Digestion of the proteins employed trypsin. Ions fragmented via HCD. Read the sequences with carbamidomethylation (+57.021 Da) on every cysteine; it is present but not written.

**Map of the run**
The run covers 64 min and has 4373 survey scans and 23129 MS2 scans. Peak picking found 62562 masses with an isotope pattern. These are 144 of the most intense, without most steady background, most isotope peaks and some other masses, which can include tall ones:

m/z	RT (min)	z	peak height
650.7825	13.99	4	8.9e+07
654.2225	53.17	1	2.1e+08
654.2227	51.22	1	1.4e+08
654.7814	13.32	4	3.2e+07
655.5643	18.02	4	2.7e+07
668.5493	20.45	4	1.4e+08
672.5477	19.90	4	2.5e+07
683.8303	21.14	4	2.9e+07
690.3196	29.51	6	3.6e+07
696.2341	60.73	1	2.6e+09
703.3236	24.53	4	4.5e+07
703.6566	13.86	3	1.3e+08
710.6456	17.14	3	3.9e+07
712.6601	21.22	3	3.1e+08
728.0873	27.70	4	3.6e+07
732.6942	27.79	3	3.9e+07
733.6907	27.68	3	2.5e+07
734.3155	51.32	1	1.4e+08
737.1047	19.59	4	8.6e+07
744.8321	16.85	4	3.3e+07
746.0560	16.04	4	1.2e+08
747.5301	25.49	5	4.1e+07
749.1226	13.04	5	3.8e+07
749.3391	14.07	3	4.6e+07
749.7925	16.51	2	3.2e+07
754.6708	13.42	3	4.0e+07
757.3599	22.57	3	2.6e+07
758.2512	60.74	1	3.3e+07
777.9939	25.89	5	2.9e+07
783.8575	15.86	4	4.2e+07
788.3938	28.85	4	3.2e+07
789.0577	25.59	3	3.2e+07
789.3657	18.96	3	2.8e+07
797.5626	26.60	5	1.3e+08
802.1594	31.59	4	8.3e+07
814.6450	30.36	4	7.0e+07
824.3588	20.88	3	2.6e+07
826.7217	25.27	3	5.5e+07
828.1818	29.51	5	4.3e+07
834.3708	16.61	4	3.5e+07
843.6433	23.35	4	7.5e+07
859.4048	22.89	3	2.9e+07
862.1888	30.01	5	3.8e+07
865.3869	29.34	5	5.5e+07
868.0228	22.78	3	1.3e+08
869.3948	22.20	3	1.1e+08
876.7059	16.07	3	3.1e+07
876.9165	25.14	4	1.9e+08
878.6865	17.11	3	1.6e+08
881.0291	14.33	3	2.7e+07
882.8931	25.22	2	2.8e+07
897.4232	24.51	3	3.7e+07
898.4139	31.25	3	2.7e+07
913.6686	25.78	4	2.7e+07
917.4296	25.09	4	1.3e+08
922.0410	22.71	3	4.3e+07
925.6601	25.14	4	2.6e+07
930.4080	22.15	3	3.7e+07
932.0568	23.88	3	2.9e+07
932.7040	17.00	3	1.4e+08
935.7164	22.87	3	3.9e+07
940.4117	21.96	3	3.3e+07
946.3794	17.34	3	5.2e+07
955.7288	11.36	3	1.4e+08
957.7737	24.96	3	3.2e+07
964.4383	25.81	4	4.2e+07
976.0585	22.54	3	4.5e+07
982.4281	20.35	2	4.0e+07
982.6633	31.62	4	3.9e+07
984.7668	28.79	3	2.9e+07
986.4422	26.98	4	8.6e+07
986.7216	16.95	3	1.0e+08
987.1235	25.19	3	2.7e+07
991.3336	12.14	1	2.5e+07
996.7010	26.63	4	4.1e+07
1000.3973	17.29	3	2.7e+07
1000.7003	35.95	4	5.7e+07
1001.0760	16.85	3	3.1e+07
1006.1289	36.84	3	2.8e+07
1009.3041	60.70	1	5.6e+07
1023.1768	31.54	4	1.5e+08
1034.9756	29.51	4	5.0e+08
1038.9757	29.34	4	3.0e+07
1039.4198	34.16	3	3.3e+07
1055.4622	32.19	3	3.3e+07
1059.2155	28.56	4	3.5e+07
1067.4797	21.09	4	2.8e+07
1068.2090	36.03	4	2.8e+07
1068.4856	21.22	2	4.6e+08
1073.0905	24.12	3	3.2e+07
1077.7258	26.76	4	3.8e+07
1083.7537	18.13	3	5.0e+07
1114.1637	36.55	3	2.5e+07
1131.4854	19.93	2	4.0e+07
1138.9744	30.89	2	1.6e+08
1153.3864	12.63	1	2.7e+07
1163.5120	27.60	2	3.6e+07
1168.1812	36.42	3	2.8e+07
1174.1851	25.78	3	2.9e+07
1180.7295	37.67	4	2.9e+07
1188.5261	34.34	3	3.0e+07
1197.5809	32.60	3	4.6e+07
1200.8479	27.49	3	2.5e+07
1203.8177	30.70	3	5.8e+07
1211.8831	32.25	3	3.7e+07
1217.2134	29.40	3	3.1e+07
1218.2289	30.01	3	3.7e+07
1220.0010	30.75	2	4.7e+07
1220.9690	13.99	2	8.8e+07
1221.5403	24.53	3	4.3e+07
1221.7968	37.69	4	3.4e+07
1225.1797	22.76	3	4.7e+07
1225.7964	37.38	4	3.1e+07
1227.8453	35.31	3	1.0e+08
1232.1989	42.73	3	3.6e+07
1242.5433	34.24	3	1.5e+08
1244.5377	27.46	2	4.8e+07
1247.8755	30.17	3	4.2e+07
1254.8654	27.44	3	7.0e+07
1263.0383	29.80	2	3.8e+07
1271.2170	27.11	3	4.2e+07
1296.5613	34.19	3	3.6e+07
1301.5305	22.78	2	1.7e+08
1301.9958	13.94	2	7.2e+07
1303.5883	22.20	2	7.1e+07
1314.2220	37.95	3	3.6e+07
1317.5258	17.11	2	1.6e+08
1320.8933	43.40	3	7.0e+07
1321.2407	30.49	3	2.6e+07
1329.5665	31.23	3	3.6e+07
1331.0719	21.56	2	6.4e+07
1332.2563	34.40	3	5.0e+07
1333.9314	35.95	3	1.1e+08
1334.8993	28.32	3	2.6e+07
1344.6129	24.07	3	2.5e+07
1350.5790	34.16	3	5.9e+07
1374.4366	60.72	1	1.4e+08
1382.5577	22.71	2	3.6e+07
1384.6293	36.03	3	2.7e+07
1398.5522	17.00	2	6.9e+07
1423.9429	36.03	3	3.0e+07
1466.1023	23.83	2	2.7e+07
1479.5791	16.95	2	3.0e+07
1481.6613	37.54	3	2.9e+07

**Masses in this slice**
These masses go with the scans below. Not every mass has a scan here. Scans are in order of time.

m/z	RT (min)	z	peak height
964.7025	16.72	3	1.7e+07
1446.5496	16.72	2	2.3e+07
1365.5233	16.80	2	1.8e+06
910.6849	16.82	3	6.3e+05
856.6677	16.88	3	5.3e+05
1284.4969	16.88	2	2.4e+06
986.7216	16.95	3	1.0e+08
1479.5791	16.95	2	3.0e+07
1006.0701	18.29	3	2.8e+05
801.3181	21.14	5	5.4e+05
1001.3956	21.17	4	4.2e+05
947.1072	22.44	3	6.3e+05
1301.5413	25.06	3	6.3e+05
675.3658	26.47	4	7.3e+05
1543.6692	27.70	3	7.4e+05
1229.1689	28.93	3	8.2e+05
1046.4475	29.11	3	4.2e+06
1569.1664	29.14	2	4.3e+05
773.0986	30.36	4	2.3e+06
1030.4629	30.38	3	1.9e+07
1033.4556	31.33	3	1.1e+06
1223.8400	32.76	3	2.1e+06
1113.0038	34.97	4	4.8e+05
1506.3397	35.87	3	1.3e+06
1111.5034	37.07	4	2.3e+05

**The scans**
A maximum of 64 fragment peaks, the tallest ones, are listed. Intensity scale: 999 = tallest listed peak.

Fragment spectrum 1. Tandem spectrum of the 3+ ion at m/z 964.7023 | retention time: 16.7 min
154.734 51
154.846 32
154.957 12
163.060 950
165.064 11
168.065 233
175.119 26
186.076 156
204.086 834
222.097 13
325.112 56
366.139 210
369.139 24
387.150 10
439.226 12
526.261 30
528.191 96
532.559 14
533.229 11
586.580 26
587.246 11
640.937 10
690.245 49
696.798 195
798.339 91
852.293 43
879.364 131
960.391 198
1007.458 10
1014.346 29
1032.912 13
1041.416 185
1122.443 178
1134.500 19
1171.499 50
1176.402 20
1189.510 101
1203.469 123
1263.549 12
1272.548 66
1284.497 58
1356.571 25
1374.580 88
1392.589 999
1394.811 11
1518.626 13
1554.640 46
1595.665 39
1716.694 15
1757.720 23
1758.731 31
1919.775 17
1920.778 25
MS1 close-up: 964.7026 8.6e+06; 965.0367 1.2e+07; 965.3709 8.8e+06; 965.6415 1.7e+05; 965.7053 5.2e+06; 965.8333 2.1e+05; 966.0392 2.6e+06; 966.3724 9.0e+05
Sequence: EEQYN(+1702.58)STYR (0.90)
Fragment ions:
175.119  y1
439.226  y3
526.261  y4
387.150  b3
369.139  b3-H2O
168.065  HexNAc-2H2O oxonium
186.076  HexNAc-H2O oxonium
204.086  HexNAc oxonium
366.139  HexHexNAc oxonium
528.191  Hex2HexNAc oxonium
532.559  Y2³⁺
586.580  Y3³⁺
696.798  Y1²⁺
798.339  Y2²⁺
879.364  Y3²⁺
960.391  Y4²⁺
1041.416  Y5²⁺
1189.510  Y0
1392.589  Y1
1595.665  Y2
1757.720  Y3
1919.775  Y4
1758.731  Y3 M+1
1920.778  Y4 M+1

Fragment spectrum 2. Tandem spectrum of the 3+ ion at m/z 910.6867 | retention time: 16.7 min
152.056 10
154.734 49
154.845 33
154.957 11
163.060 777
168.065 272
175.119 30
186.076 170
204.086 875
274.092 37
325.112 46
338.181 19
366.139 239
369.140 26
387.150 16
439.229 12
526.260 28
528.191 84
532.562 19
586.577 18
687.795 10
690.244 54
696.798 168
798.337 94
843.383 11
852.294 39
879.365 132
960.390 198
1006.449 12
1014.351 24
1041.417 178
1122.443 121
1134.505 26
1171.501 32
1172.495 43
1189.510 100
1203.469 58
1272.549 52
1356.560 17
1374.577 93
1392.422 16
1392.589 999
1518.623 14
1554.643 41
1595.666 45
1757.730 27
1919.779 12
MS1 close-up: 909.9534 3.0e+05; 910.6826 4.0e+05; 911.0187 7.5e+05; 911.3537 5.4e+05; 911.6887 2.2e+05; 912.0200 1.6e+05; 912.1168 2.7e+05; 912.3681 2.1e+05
Sequence: EEQYN(+1540.53)STYR (0.90)
Fragment ions:
175.119  y1
338.181  y2
439.229  y3
526.260  y4
387.150  b3
369.140  b3-H2O
168.065  HexNAc-2H2O oxonium
186.076  HexNAc-H2O oxonium
204.086  HexNAc oxonium
366.139  HexHexNAc oxonium
528.191  Hex2HexNAc oxonium
532.562  Y2³⁺
586.577  Y3³⁺
696.798  Y1²⁺
798.337  Y2²⁺
879.365  Y3²⁺
960.390  Y4²⁺
1041.417  Y5²⁺
1189.510  Y0
1392.589  Y1
1595.666  Y2
1757.730  Y3
1919.779  Y4

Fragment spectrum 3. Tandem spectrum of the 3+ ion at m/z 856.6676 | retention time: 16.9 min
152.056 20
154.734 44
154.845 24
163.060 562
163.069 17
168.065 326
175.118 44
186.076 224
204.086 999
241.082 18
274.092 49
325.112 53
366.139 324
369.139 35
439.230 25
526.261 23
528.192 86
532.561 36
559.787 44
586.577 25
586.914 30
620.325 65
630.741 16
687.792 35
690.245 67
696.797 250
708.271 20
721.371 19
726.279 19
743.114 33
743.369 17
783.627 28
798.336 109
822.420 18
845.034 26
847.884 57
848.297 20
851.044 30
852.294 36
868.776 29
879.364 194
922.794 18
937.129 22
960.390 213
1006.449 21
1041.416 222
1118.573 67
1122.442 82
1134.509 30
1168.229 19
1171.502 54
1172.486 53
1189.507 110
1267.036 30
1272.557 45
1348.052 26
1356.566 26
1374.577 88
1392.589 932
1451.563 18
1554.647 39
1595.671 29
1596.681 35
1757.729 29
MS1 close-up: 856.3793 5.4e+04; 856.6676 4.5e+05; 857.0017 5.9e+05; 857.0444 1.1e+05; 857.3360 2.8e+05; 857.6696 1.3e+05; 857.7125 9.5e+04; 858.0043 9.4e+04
Sequence: EEQYN(+1378.48)STYR (0.90)
Fragment ions:
175.118  y1
439.230  y3
526.261  y4
241.082  b2-H2O
369.139  b3-H2O
168.065  HexNAc-2H2O oxonium
186.076  HexNAc-H2O oxonium
204.086  HexNAc oxonium
366.139  HexHexNAc oxonium
528.192  Hex2HexNAc oxonium
532.561  Y2³⁺
586.577  Y3³⁺
696.797  Y1²⁺
798.336  Y2²⁺
879.364  Y3²⁺
960.390  Y4²⁺
1041.416  Y5²⁺
1189.507  Y0
1392.589  Y1
1595.671  Y2
1757.729  Y3
586.914  Y3³⁺ M+1
1596.681  Y2 M+1

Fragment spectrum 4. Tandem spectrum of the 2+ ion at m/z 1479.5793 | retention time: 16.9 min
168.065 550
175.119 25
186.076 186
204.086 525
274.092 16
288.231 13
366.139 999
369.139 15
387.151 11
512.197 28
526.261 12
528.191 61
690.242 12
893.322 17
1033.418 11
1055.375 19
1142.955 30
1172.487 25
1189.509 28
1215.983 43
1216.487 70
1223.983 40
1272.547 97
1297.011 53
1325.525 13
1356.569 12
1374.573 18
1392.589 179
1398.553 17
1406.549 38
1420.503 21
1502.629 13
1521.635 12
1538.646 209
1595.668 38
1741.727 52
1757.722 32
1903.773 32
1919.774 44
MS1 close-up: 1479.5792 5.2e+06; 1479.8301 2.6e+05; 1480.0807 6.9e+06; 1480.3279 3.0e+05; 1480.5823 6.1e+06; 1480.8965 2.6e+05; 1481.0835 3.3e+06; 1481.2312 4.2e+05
Sequence: EEQYN(+1768.64)STYR (0.90)
Fragment ions:
175.119  y1
526.261  y4
387.151  b3
369.139  b3-H2O
168.065  HexNAc-2H2O oxonium
186.076  HexNAc-H2O oxonium
204.086  HexNAc oxonium
366.139  HexHexNAc oxonium
512.197  HexHexNAcFuc oxonium
528.191  Hex2HexNAc oxonium
1189.509  Y0
1392.589  Y1
1538.646  Y1+Fuc
1595.668  Y2
1741.727  Y2+Fuc
1757.722  Y3
1919.774  Y4

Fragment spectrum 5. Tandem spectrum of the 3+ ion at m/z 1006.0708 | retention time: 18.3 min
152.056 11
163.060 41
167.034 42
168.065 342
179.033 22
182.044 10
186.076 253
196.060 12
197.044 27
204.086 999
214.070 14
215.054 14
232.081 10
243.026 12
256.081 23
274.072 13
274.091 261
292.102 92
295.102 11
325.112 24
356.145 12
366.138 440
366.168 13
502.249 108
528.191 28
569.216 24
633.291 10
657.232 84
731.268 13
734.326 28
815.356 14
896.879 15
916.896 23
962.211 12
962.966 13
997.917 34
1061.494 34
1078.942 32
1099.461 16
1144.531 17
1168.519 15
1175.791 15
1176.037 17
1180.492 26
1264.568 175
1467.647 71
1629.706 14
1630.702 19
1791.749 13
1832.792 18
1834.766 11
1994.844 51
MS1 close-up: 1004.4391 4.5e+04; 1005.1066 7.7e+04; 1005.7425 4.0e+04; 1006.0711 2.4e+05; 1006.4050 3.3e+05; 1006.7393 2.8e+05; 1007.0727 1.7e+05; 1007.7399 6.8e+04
Sequence: no peptide assigned

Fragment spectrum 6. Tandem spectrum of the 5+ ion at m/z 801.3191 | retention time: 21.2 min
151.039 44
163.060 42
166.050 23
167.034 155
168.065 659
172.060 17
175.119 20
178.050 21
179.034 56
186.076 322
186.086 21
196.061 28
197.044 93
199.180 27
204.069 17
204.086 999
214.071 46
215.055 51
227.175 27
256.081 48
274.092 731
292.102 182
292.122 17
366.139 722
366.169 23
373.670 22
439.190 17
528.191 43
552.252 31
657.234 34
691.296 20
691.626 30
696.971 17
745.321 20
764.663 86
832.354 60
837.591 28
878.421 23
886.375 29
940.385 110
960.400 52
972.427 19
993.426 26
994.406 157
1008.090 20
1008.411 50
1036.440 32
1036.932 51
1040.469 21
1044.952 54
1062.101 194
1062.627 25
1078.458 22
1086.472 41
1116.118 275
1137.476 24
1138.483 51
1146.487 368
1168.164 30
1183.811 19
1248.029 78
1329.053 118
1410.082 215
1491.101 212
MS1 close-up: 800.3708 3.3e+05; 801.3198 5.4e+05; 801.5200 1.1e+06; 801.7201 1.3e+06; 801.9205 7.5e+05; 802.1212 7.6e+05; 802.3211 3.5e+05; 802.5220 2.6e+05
Sequence: RHEEGHMLN(+1913.68)CTCFGQGR (0.90)
Fragment ions:
175.119  y1
552.252  b4
373.670  b6²⁺
439.190  b7²⁺
1086.472  b9-H2O
168.065  HexNAc-2H2O oxonium
186.076  HexNAc-H2O oxonium
204.086  HexNAc oxonium
274.092  NeuAc-H2O oxonium
292.102  NeuAc oxonium
366.139  HexHexNAc oxonium
528.191  Hex2HexNAc oxonium
657.234  HexHexNAcNeuAc oxonium
696.971  Y0³⁺
764.663  Y1³⁺
832.354  Y2³⁺
886.375  Y3³⁺
940.385  Y4³⁺
994.406  Y5³⁺
1044.952  Y0²⁺
1146.487  Y1²⁺
1248.029  Y2²⁺
1329.053  Y3²⁺
1410.082  Y4²⁺
1491.101  Y5²⁺
186.086  internal-GQ

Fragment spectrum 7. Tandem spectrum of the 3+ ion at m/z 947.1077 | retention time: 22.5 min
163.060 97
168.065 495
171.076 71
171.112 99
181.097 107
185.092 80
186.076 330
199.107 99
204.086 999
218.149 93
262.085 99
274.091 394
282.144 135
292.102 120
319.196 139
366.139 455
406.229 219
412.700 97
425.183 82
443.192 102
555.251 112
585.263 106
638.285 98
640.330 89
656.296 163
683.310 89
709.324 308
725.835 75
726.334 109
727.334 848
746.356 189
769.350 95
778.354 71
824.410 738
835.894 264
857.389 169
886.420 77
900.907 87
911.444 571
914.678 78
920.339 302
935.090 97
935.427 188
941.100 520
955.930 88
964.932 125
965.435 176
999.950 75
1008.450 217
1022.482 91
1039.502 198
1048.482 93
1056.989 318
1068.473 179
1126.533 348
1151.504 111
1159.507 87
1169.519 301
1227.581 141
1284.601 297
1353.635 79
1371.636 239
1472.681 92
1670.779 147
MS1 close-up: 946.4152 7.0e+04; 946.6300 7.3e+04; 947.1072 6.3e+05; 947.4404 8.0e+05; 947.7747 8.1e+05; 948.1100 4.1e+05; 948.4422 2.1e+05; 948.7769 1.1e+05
Sequence: ATGSTHTAPPM(+15.99)TPTTSGTSQSPSSFSTAK (0.99)
Fragment ions:
218.149  y2
319.196  y3
406.229  y4
640.330  y6
824.410  y8
911.444  y9
1039.502  y10
1126.533  y11
1227.581  y12
1284.601  y13
1371.636  y14
1472.681  y15
1670.779  y17
835.894  y17²⁺
886.420  y18²⁺
555.251  b6
656.296  b7
727.334  b8
412.700  b9²⁺
1068.473  b11
1169.519  b12
585.263  b12²⁺
778.354  b16²⁺
857.389  b18²⁺
900.907  b19²⁺
964.932  b20²⁺
1008.450  b21²⁺
1022.482  y10-NH3
1353.635  y14-H2O
638.285  b7-H2O
709.324  b8-H2O
1151.504  b12-H2O
725.835  b15-H2O²⁺
769.350  b16-H2O²⁺
955.930  b20-H2O²⁺
941.100  parent-H2O³⁺
171.112  internal-TP-CO
181.097  internal-TP-H2O
185.092  internal-SP
199.107  internal-TP
443.192  internal-PPM(+15.99)T
726.334  b15-H2O²⁺ M+1
965.435  b20²⁺ M+1

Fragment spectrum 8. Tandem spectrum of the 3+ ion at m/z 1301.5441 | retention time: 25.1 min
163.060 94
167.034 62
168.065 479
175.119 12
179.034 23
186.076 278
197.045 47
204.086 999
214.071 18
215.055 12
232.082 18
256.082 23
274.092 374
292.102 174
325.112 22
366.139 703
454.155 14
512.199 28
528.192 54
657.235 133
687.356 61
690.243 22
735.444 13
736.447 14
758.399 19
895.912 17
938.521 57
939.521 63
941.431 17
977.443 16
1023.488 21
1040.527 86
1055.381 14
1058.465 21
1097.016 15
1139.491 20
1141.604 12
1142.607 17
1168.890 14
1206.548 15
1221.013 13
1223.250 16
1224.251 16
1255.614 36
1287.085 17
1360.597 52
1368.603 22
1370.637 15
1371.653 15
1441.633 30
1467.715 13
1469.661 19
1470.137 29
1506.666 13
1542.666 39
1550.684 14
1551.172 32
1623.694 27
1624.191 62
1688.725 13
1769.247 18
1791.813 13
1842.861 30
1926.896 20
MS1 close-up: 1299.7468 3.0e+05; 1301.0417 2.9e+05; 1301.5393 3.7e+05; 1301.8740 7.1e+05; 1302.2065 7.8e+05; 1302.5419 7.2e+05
Sequence: N(+2059.73)ATSVDSGAPGGAAPGGPGFR (0.90)
Fragment ions:
175.119  y1
687.356  y7
758.399  y8
1040.527  y12
1255.614  y15
1370.637  y16
1023.488  y12-NH3
1139.491  b14-NH3
168.065  HexNAc-2H2O oxonium
186.076  HexNAc-H2O oxonium
204.086  HexNAc oxonium
274.092  NeuAc-H2O oxonium
292.102  NeuAc oxonium
366.139  HexHexNAc oxonium
512.199  HexHexNAcFuc oxonium
528.192  Hex2HexNAc oxonium
657.235  HexHexNAcNeuAc oxonium
1287.085  Y4²⁺
1842.861  Y0

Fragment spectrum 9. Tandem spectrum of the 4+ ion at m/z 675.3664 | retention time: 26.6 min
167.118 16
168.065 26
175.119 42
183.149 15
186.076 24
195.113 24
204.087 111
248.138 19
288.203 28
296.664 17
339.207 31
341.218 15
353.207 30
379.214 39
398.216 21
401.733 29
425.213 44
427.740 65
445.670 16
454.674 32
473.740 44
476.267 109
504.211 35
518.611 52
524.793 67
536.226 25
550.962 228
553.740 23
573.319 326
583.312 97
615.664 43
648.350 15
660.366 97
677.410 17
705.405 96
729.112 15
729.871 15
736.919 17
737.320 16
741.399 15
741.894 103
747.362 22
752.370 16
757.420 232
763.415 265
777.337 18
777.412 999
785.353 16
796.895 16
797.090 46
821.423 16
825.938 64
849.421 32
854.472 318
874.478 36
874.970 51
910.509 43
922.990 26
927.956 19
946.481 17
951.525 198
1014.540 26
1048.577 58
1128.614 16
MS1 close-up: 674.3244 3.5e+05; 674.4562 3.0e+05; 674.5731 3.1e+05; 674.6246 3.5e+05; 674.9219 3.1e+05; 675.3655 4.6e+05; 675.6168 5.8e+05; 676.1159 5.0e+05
Sequence: SGPRPPLPPDRPSAGAPPPPPPSTSIR (0.99)
Fragment ions:
175.119  y1
288.203  y2
660.366  y6
757.420  y7
379.214  y7²⁺
854.472  y8
427.740  y8²⁺
951.525  y9
476.267  y9²⁺
1048.577  y10
524.793  y10²⁺
573.319  y11²⁺
398.216  b4
248.138  b5²⁺
296.664  b6²⁺
705.405  b7
353.207  b7²⁺
401.733  b8²⁺
1014.540  b10
741.894  b15²⁺
777.412  b16²⁺
518.611  b16³⁺
825.938  b17²⁺
550.962  b17³⁺
583.312  b18³⁺
922.990  b19²⁺
615.664  b19³⁺
1128.614  y11-NH3
677.410  a7
167.118  internal-PP-CO
195.113  internal-PP

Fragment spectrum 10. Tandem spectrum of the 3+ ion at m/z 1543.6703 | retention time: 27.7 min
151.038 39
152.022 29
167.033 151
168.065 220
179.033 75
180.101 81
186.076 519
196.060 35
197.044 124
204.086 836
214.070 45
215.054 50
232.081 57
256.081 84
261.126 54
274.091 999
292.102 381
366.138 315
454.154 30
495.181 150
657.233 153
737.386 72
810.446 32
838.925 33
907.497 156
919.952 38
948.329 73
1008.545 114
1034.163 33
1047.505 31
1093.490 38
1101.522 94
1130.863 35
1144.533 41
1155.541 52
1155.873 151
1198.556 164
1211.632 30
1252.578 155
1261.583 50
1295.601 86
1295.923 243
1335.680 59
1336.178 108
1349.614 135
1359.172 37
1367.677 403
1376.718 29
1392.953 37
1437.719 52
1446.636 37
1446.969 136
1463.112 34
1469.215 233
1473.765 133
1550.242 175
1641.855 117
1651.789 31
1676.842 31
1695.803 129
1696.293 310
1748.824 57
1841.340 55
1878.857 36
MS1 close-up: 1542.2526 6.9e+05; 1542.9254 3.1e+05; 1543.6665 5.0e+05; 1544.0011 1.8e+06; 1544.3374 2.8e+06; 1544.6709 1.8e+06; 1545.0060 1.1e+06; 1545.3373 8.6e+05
Sequence: unidentified

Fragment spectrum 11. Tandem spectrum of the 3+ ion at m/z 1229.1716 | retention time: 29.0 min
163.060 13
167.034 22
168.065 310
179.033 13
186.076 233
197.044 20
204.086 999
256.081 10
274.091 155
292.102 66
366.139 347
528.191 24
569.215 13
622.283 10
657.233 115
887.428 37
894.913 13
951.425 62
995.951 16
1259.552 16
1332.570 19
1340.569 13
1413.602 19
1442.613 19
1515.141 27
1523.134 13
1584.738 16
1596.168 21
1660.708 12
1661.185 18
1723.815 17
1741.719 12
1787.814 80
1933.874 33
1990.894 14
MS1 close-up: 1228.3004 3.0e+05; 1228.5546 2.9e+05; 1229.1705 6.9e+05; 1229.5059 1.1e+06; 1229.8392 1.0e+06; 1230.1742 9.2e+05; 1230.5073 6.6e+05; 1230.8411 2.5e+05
Sequence: no confident match

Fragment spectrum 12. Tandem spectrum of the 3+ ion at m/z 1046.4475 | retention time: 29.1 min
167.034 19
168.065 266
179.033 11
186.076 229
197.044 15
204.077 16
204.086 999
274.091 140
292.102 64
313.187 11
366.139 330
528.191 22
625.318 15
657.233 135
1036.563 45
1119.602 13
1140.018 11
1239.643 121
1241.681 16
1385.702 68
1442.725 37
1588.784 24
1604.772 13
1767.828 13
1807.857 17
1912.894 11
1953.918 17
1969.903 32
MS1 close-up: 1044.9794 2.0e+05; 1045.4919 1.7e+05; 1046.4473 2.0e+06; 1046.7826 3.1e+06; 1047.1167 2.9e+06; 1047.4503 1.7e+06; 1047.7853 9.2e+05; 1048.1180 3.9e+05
Sequence: VVN(+2100.76)VSDLYK (0.90)
Fragment ions:
625.318  y5
313.187  b3
168.065  HexNAc-2H2O oxonium
186.076  HexNAc-H2O oxonium
204.086  HexNAc oxonium
274.091  NeuAc-H2O oxonium
292.102  NeuAc oxonium
366.139  HexHexNAc oxonium
528.191  Hex2HexNAc oxonium
657.233  HexHexNAcNeuAc oxonium
1036.563  Y0
1239.643  Y1
1385.702  Y1+Fuc
1442.725  Y2
1588.784  Y2+Fuc
1604.772  Y3

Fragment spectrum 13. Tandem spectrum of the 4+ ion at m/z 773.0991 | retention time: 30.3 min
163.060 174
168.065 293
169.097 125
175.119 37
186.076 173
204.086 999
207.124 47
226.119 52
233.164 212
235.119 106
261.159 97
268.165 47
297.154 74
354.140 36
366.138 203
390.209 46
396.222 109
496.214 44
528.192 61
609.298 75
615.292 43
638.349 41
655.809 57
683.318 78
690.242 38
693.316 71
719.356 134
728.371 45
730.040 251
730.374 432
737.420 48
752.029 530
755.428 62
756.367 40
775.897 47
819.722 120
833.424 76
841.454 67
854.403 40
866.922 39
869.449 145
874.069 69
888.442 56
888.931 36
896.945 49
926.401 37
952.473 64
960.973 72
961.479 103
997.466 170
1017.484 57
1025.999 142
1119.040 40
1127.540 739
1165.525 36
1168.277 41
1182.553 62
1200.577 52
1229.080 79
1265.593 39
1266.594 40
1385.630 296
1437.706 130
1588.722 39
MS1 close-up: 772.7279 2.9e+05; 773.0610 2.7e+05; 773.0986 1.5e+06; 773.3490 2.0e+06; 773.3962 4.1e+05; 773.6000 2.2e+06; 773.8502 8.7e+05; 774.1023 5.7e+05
Sequence: FLSSSPHLPPSSYFN(+1038.38)ASGR (0.90)
Fragment ions:
175.119  y1
390.209  y4
1182.553  y11
952.473  y18²⁺
261.159  b2
756.367  b7
869.449  b8
866.922  b16²⁺
1165.525  y11-NH3
233.164  a2
728.371  a7
841.454  a8
168.065  HexNAc-2H2O oxonium
186.076  HexNAc-H2O oxonium
204.086  HexNAc oxonium
366.138  HexHexNAc oxonium
528.192  Hex2HexNAc oxonium
752.029  Y1³⁺
819.722  Y2³⁺
1025.999  Y0²⁺
1127.540  Y1²⁺
1200.577  Y1+Fuc²⁺
1229.080  Y2²⁺
207.124  internal-PH-CO
235.119  internal-PH

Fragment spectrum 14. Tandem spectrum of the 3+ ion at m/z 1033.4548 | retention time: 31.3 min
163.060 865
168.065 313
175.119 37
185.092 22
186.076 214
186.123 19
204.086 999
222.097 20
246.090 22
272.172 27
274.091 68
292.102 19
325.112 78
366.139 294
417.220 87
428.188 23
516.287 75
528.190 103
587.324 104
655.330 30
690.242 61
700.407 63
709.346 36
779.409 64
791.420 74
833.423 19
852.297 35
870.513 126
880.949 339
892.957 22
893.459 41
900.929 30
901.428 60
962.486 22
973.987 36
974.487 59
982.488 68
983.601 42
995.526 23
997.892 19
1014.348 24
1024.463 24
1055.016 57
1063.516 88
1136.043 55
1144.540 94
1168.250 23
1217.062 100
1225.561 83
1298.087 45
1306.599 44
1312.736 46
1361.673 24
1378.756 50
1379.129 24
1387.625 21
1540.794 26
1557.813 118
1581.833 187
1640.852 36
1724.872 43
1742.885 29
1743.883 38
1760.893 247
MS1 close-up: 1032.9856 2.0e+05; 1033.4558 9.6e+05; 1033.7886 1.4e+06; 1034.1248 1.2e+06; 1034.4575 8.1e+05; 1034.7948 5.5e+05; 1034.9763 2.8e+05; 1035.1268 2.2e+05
Sequence: NMSNQLGLLAVNQR carrying about 1541 Da of N-glycan of unsettled composition (0.90)
Fragment ions:
175.119  y1
417.220  y3
516.287  y4
587.324  y5
700.407  y6
870.513  y8
983.601  y9
1312.736  y12
246.090  b2
168.065  HexNAc-2H2O oxonium
186.076  HexNAc-H2O oxonium
204.086  HexNAc oxonium
366.139  HexHexNAc oxonium
528.190  Hex2HexNAc oxonium
655.330  Y2³⁺
709.346  Y3³⁺
779.409  Y0²⁺
880.949  Y1²⁺
982.488  Y2²⁺
1063.516  Y3²⁺
1144.540  Y4²⁺
1225.561  Y5²⁺
1557.813  Y0
1760.893  Y1

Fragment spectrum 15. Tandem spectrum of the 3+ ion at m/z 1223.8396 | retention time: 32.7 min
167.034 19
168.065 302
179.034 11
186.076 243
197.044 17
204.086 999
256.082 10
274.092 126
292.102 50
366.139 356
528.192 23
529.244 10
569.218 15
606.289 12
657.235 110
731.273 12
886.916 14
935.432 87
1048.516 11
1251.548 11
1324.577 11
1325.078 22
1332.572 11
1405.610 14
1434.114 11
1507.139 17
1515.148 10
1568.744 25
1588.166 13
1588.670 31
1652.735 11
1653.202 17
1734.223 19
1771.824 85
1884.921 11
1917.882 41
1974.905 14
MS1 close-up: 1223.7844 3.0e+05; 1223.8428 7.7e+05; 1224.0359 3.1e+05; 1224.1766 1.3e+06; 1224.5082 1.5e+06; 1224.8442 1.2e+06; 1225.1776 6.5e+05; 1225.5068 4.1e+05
Sequence: AFN(+2100.76)STLPTMAQMEK (0.90)
Fragment ions:
606.289  y5
935.432  y8
1048.516  y9
1405.610  b13-NH3
168.065  HexNAc-2H2O oxonium
186.076  HexNAc-H2O oxonium
204.086  HexNAc oxonium
274.092  NeuAc-H2O oxonium
292.102  NeuAc oxonium
366.139  HexHexNAc oxonium
528.192  Hex2HexNAc oxonium
657.235  HexHexNAcNeuAc oxonium
1568.744  Y0
1771.824  Y1
1917.882  Y1+Fuc
1974.905  Y2
529.244  internal-PTMAQ

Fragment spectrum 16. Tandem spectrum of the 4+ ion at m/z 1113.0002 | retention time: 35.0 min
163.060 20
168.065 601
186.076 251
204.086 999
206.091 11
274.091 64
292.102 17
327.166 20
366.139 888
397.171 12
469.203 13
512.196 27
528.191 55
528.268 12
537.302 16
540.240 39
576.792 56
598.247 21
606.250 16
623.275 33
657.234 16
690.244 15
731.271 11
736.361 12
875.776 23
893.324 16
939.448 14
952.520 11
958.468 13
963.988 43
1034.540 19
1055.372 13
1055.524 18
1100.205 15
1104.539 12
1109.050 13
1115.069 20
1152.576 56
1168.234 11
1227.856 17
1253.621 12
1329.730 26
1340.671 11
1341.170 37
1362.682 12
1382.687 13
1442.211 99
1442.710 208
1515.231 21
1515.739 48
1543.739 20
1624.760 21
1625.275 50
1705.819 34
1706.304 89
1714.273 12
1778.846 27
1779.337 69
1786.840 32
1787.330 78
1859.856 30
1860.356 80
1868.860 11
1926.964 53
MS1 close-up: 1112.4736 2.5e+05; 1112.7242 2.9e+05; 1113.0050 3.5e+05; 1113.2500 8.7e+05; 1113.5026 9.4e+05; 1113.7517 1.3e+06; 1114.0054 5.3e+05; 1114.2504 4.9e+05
Sequence: no peptide assigned

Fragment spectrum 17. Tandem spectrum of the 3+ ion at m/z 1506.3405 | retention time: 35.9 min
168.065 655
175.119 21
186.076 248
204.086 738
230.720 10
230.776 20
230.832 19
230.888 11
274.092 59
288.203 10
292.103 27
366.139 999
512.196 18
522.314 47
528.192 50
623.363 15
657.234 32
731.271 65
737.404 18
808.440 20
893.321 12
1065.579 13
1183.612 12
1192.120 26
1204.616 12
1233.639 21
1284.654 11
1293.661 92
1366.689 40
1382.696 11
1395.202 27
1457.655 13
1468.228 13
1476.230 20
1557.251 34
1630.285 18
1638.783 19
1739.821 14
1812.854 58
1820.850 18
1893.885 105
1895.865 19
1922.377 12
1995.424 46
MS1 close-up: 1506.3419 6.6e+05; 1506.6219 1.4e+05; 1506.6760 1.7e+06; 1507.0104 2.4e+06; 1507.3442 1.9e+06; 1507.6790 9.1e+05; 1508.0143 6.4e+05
Sequence: LGLSFNSISAVDNGSLANTPHLR, glycosylated (about 2134 Da of glycan, composition uncertain) (0.90)
Fragment ions:
175.119  y1
288.203  y2
522.314  y4
623.363  y5
737.404  y6
808.440  y7
1065.579  y10
1204.616  b12
168.065  HexNAc-2H2O oxonium
186.076  HexNAc-H2O oxonium
204.086  HexNAc oxonium
366.139  HexHexNAc oxonium
512.196  HexHexNAcFuc oxonium
528.192  Hex2HexNAc oxonium
1192.120  Y0²⁺
1293.661  Y1²⁺
1366.689  Y1+Fuc²⁺
1395.202  Y2²⁺
1468.228  Y2+Fuc²⁺
1476.230  Y3²⁺
1557.251  Y4²⁺

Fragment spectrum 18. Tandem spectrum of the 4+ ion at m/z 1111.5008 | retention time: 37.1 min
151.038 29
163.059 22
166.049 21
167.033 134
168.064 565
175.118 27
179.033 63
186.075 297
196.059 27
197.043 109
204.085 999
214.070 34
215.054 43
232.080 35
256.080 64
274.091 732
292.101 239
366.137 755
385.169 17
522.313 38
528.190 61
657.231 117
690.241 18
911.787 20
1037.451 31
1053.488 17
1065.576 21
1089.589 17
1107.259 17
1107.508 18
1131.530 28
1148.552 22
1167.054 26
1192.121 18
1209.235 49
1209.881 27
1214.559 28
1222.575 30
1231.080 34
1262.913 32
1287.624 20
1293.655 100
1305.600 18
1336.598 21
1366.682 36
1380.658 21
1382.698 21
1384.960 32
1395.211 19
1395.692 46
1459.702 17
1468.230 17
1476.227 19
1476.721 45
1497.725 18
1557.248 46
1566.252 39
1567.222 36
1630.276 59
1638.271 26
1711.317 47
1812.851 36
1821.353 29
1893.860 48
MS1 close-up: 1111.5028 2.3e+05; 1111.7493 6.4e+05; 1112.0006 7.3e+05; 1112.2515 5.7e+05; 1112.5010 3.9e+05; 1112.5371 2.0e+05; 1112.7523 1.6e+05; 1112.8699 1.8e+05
Sequence: no peptide assigned

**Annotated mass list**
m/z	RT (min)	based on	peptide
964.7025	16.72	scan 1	EEQYN(+1702.58)STYR
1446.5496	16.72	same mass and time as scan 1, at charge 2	EEQYN(+1702.58)STYR
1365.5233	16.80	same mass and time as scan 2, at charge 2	EEQYN(+1540.53)STYR
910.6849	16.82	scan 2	EEQYN(+1540.53)STYR
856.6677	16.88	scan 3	EEQYN(+1378.48)STYR
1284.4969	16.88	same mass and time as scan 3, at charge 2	EEQYN(+1378.48)STYR
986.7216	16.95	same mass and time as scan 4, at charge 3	EEQYN(+1768.64)STYR
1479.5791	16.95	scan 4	EEQYN(+1768.64)STYR
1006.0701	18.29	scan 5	unassigned
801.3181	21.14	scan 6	RHEEGHMLN(+1913.68)CTCFGQGR
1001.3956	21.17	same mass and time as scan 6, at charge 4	RHEEGHMLN(+1913.68)CTCFGQGR
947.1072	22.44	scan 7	ATGSTHTAPPM(+15.99)TPTTSGTSQSPSSFSTAK
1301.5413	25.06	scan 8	N(+2059.73)ATSVDSGAPGGAAPGGPGFR
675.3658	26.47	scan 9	SGPRPPLPPDRPSAGAPPPPPPSTSIR
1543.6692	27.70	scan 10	unassigned
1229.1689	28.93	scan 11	unassigned
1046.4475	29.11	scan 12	VVN(+2100.76)VSDLYK
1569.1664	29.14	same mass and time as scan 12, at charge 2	VVN(+2100.76)VSDLYK
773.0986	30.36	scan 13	FLSSSPHLPPSSYFN(+1038.38)ASGR
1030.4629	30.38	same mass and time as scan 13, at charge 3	FLSSSPHLPPSSYFN(+1038.38)ASGR
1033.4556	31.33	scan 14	NMSNQLGLLAVNQR plus an N-glycan near 1541 Da; its composition is open
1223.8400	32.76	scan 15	AFN(+2100.76)STLPTMAQMEK
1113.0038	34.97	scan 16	unassigned
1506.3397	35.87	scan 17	LGLSFNSISAVDNGSLANTPHLR with an N-glycan of about 2134 Da, composition not settled
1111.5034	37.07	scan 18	unassigned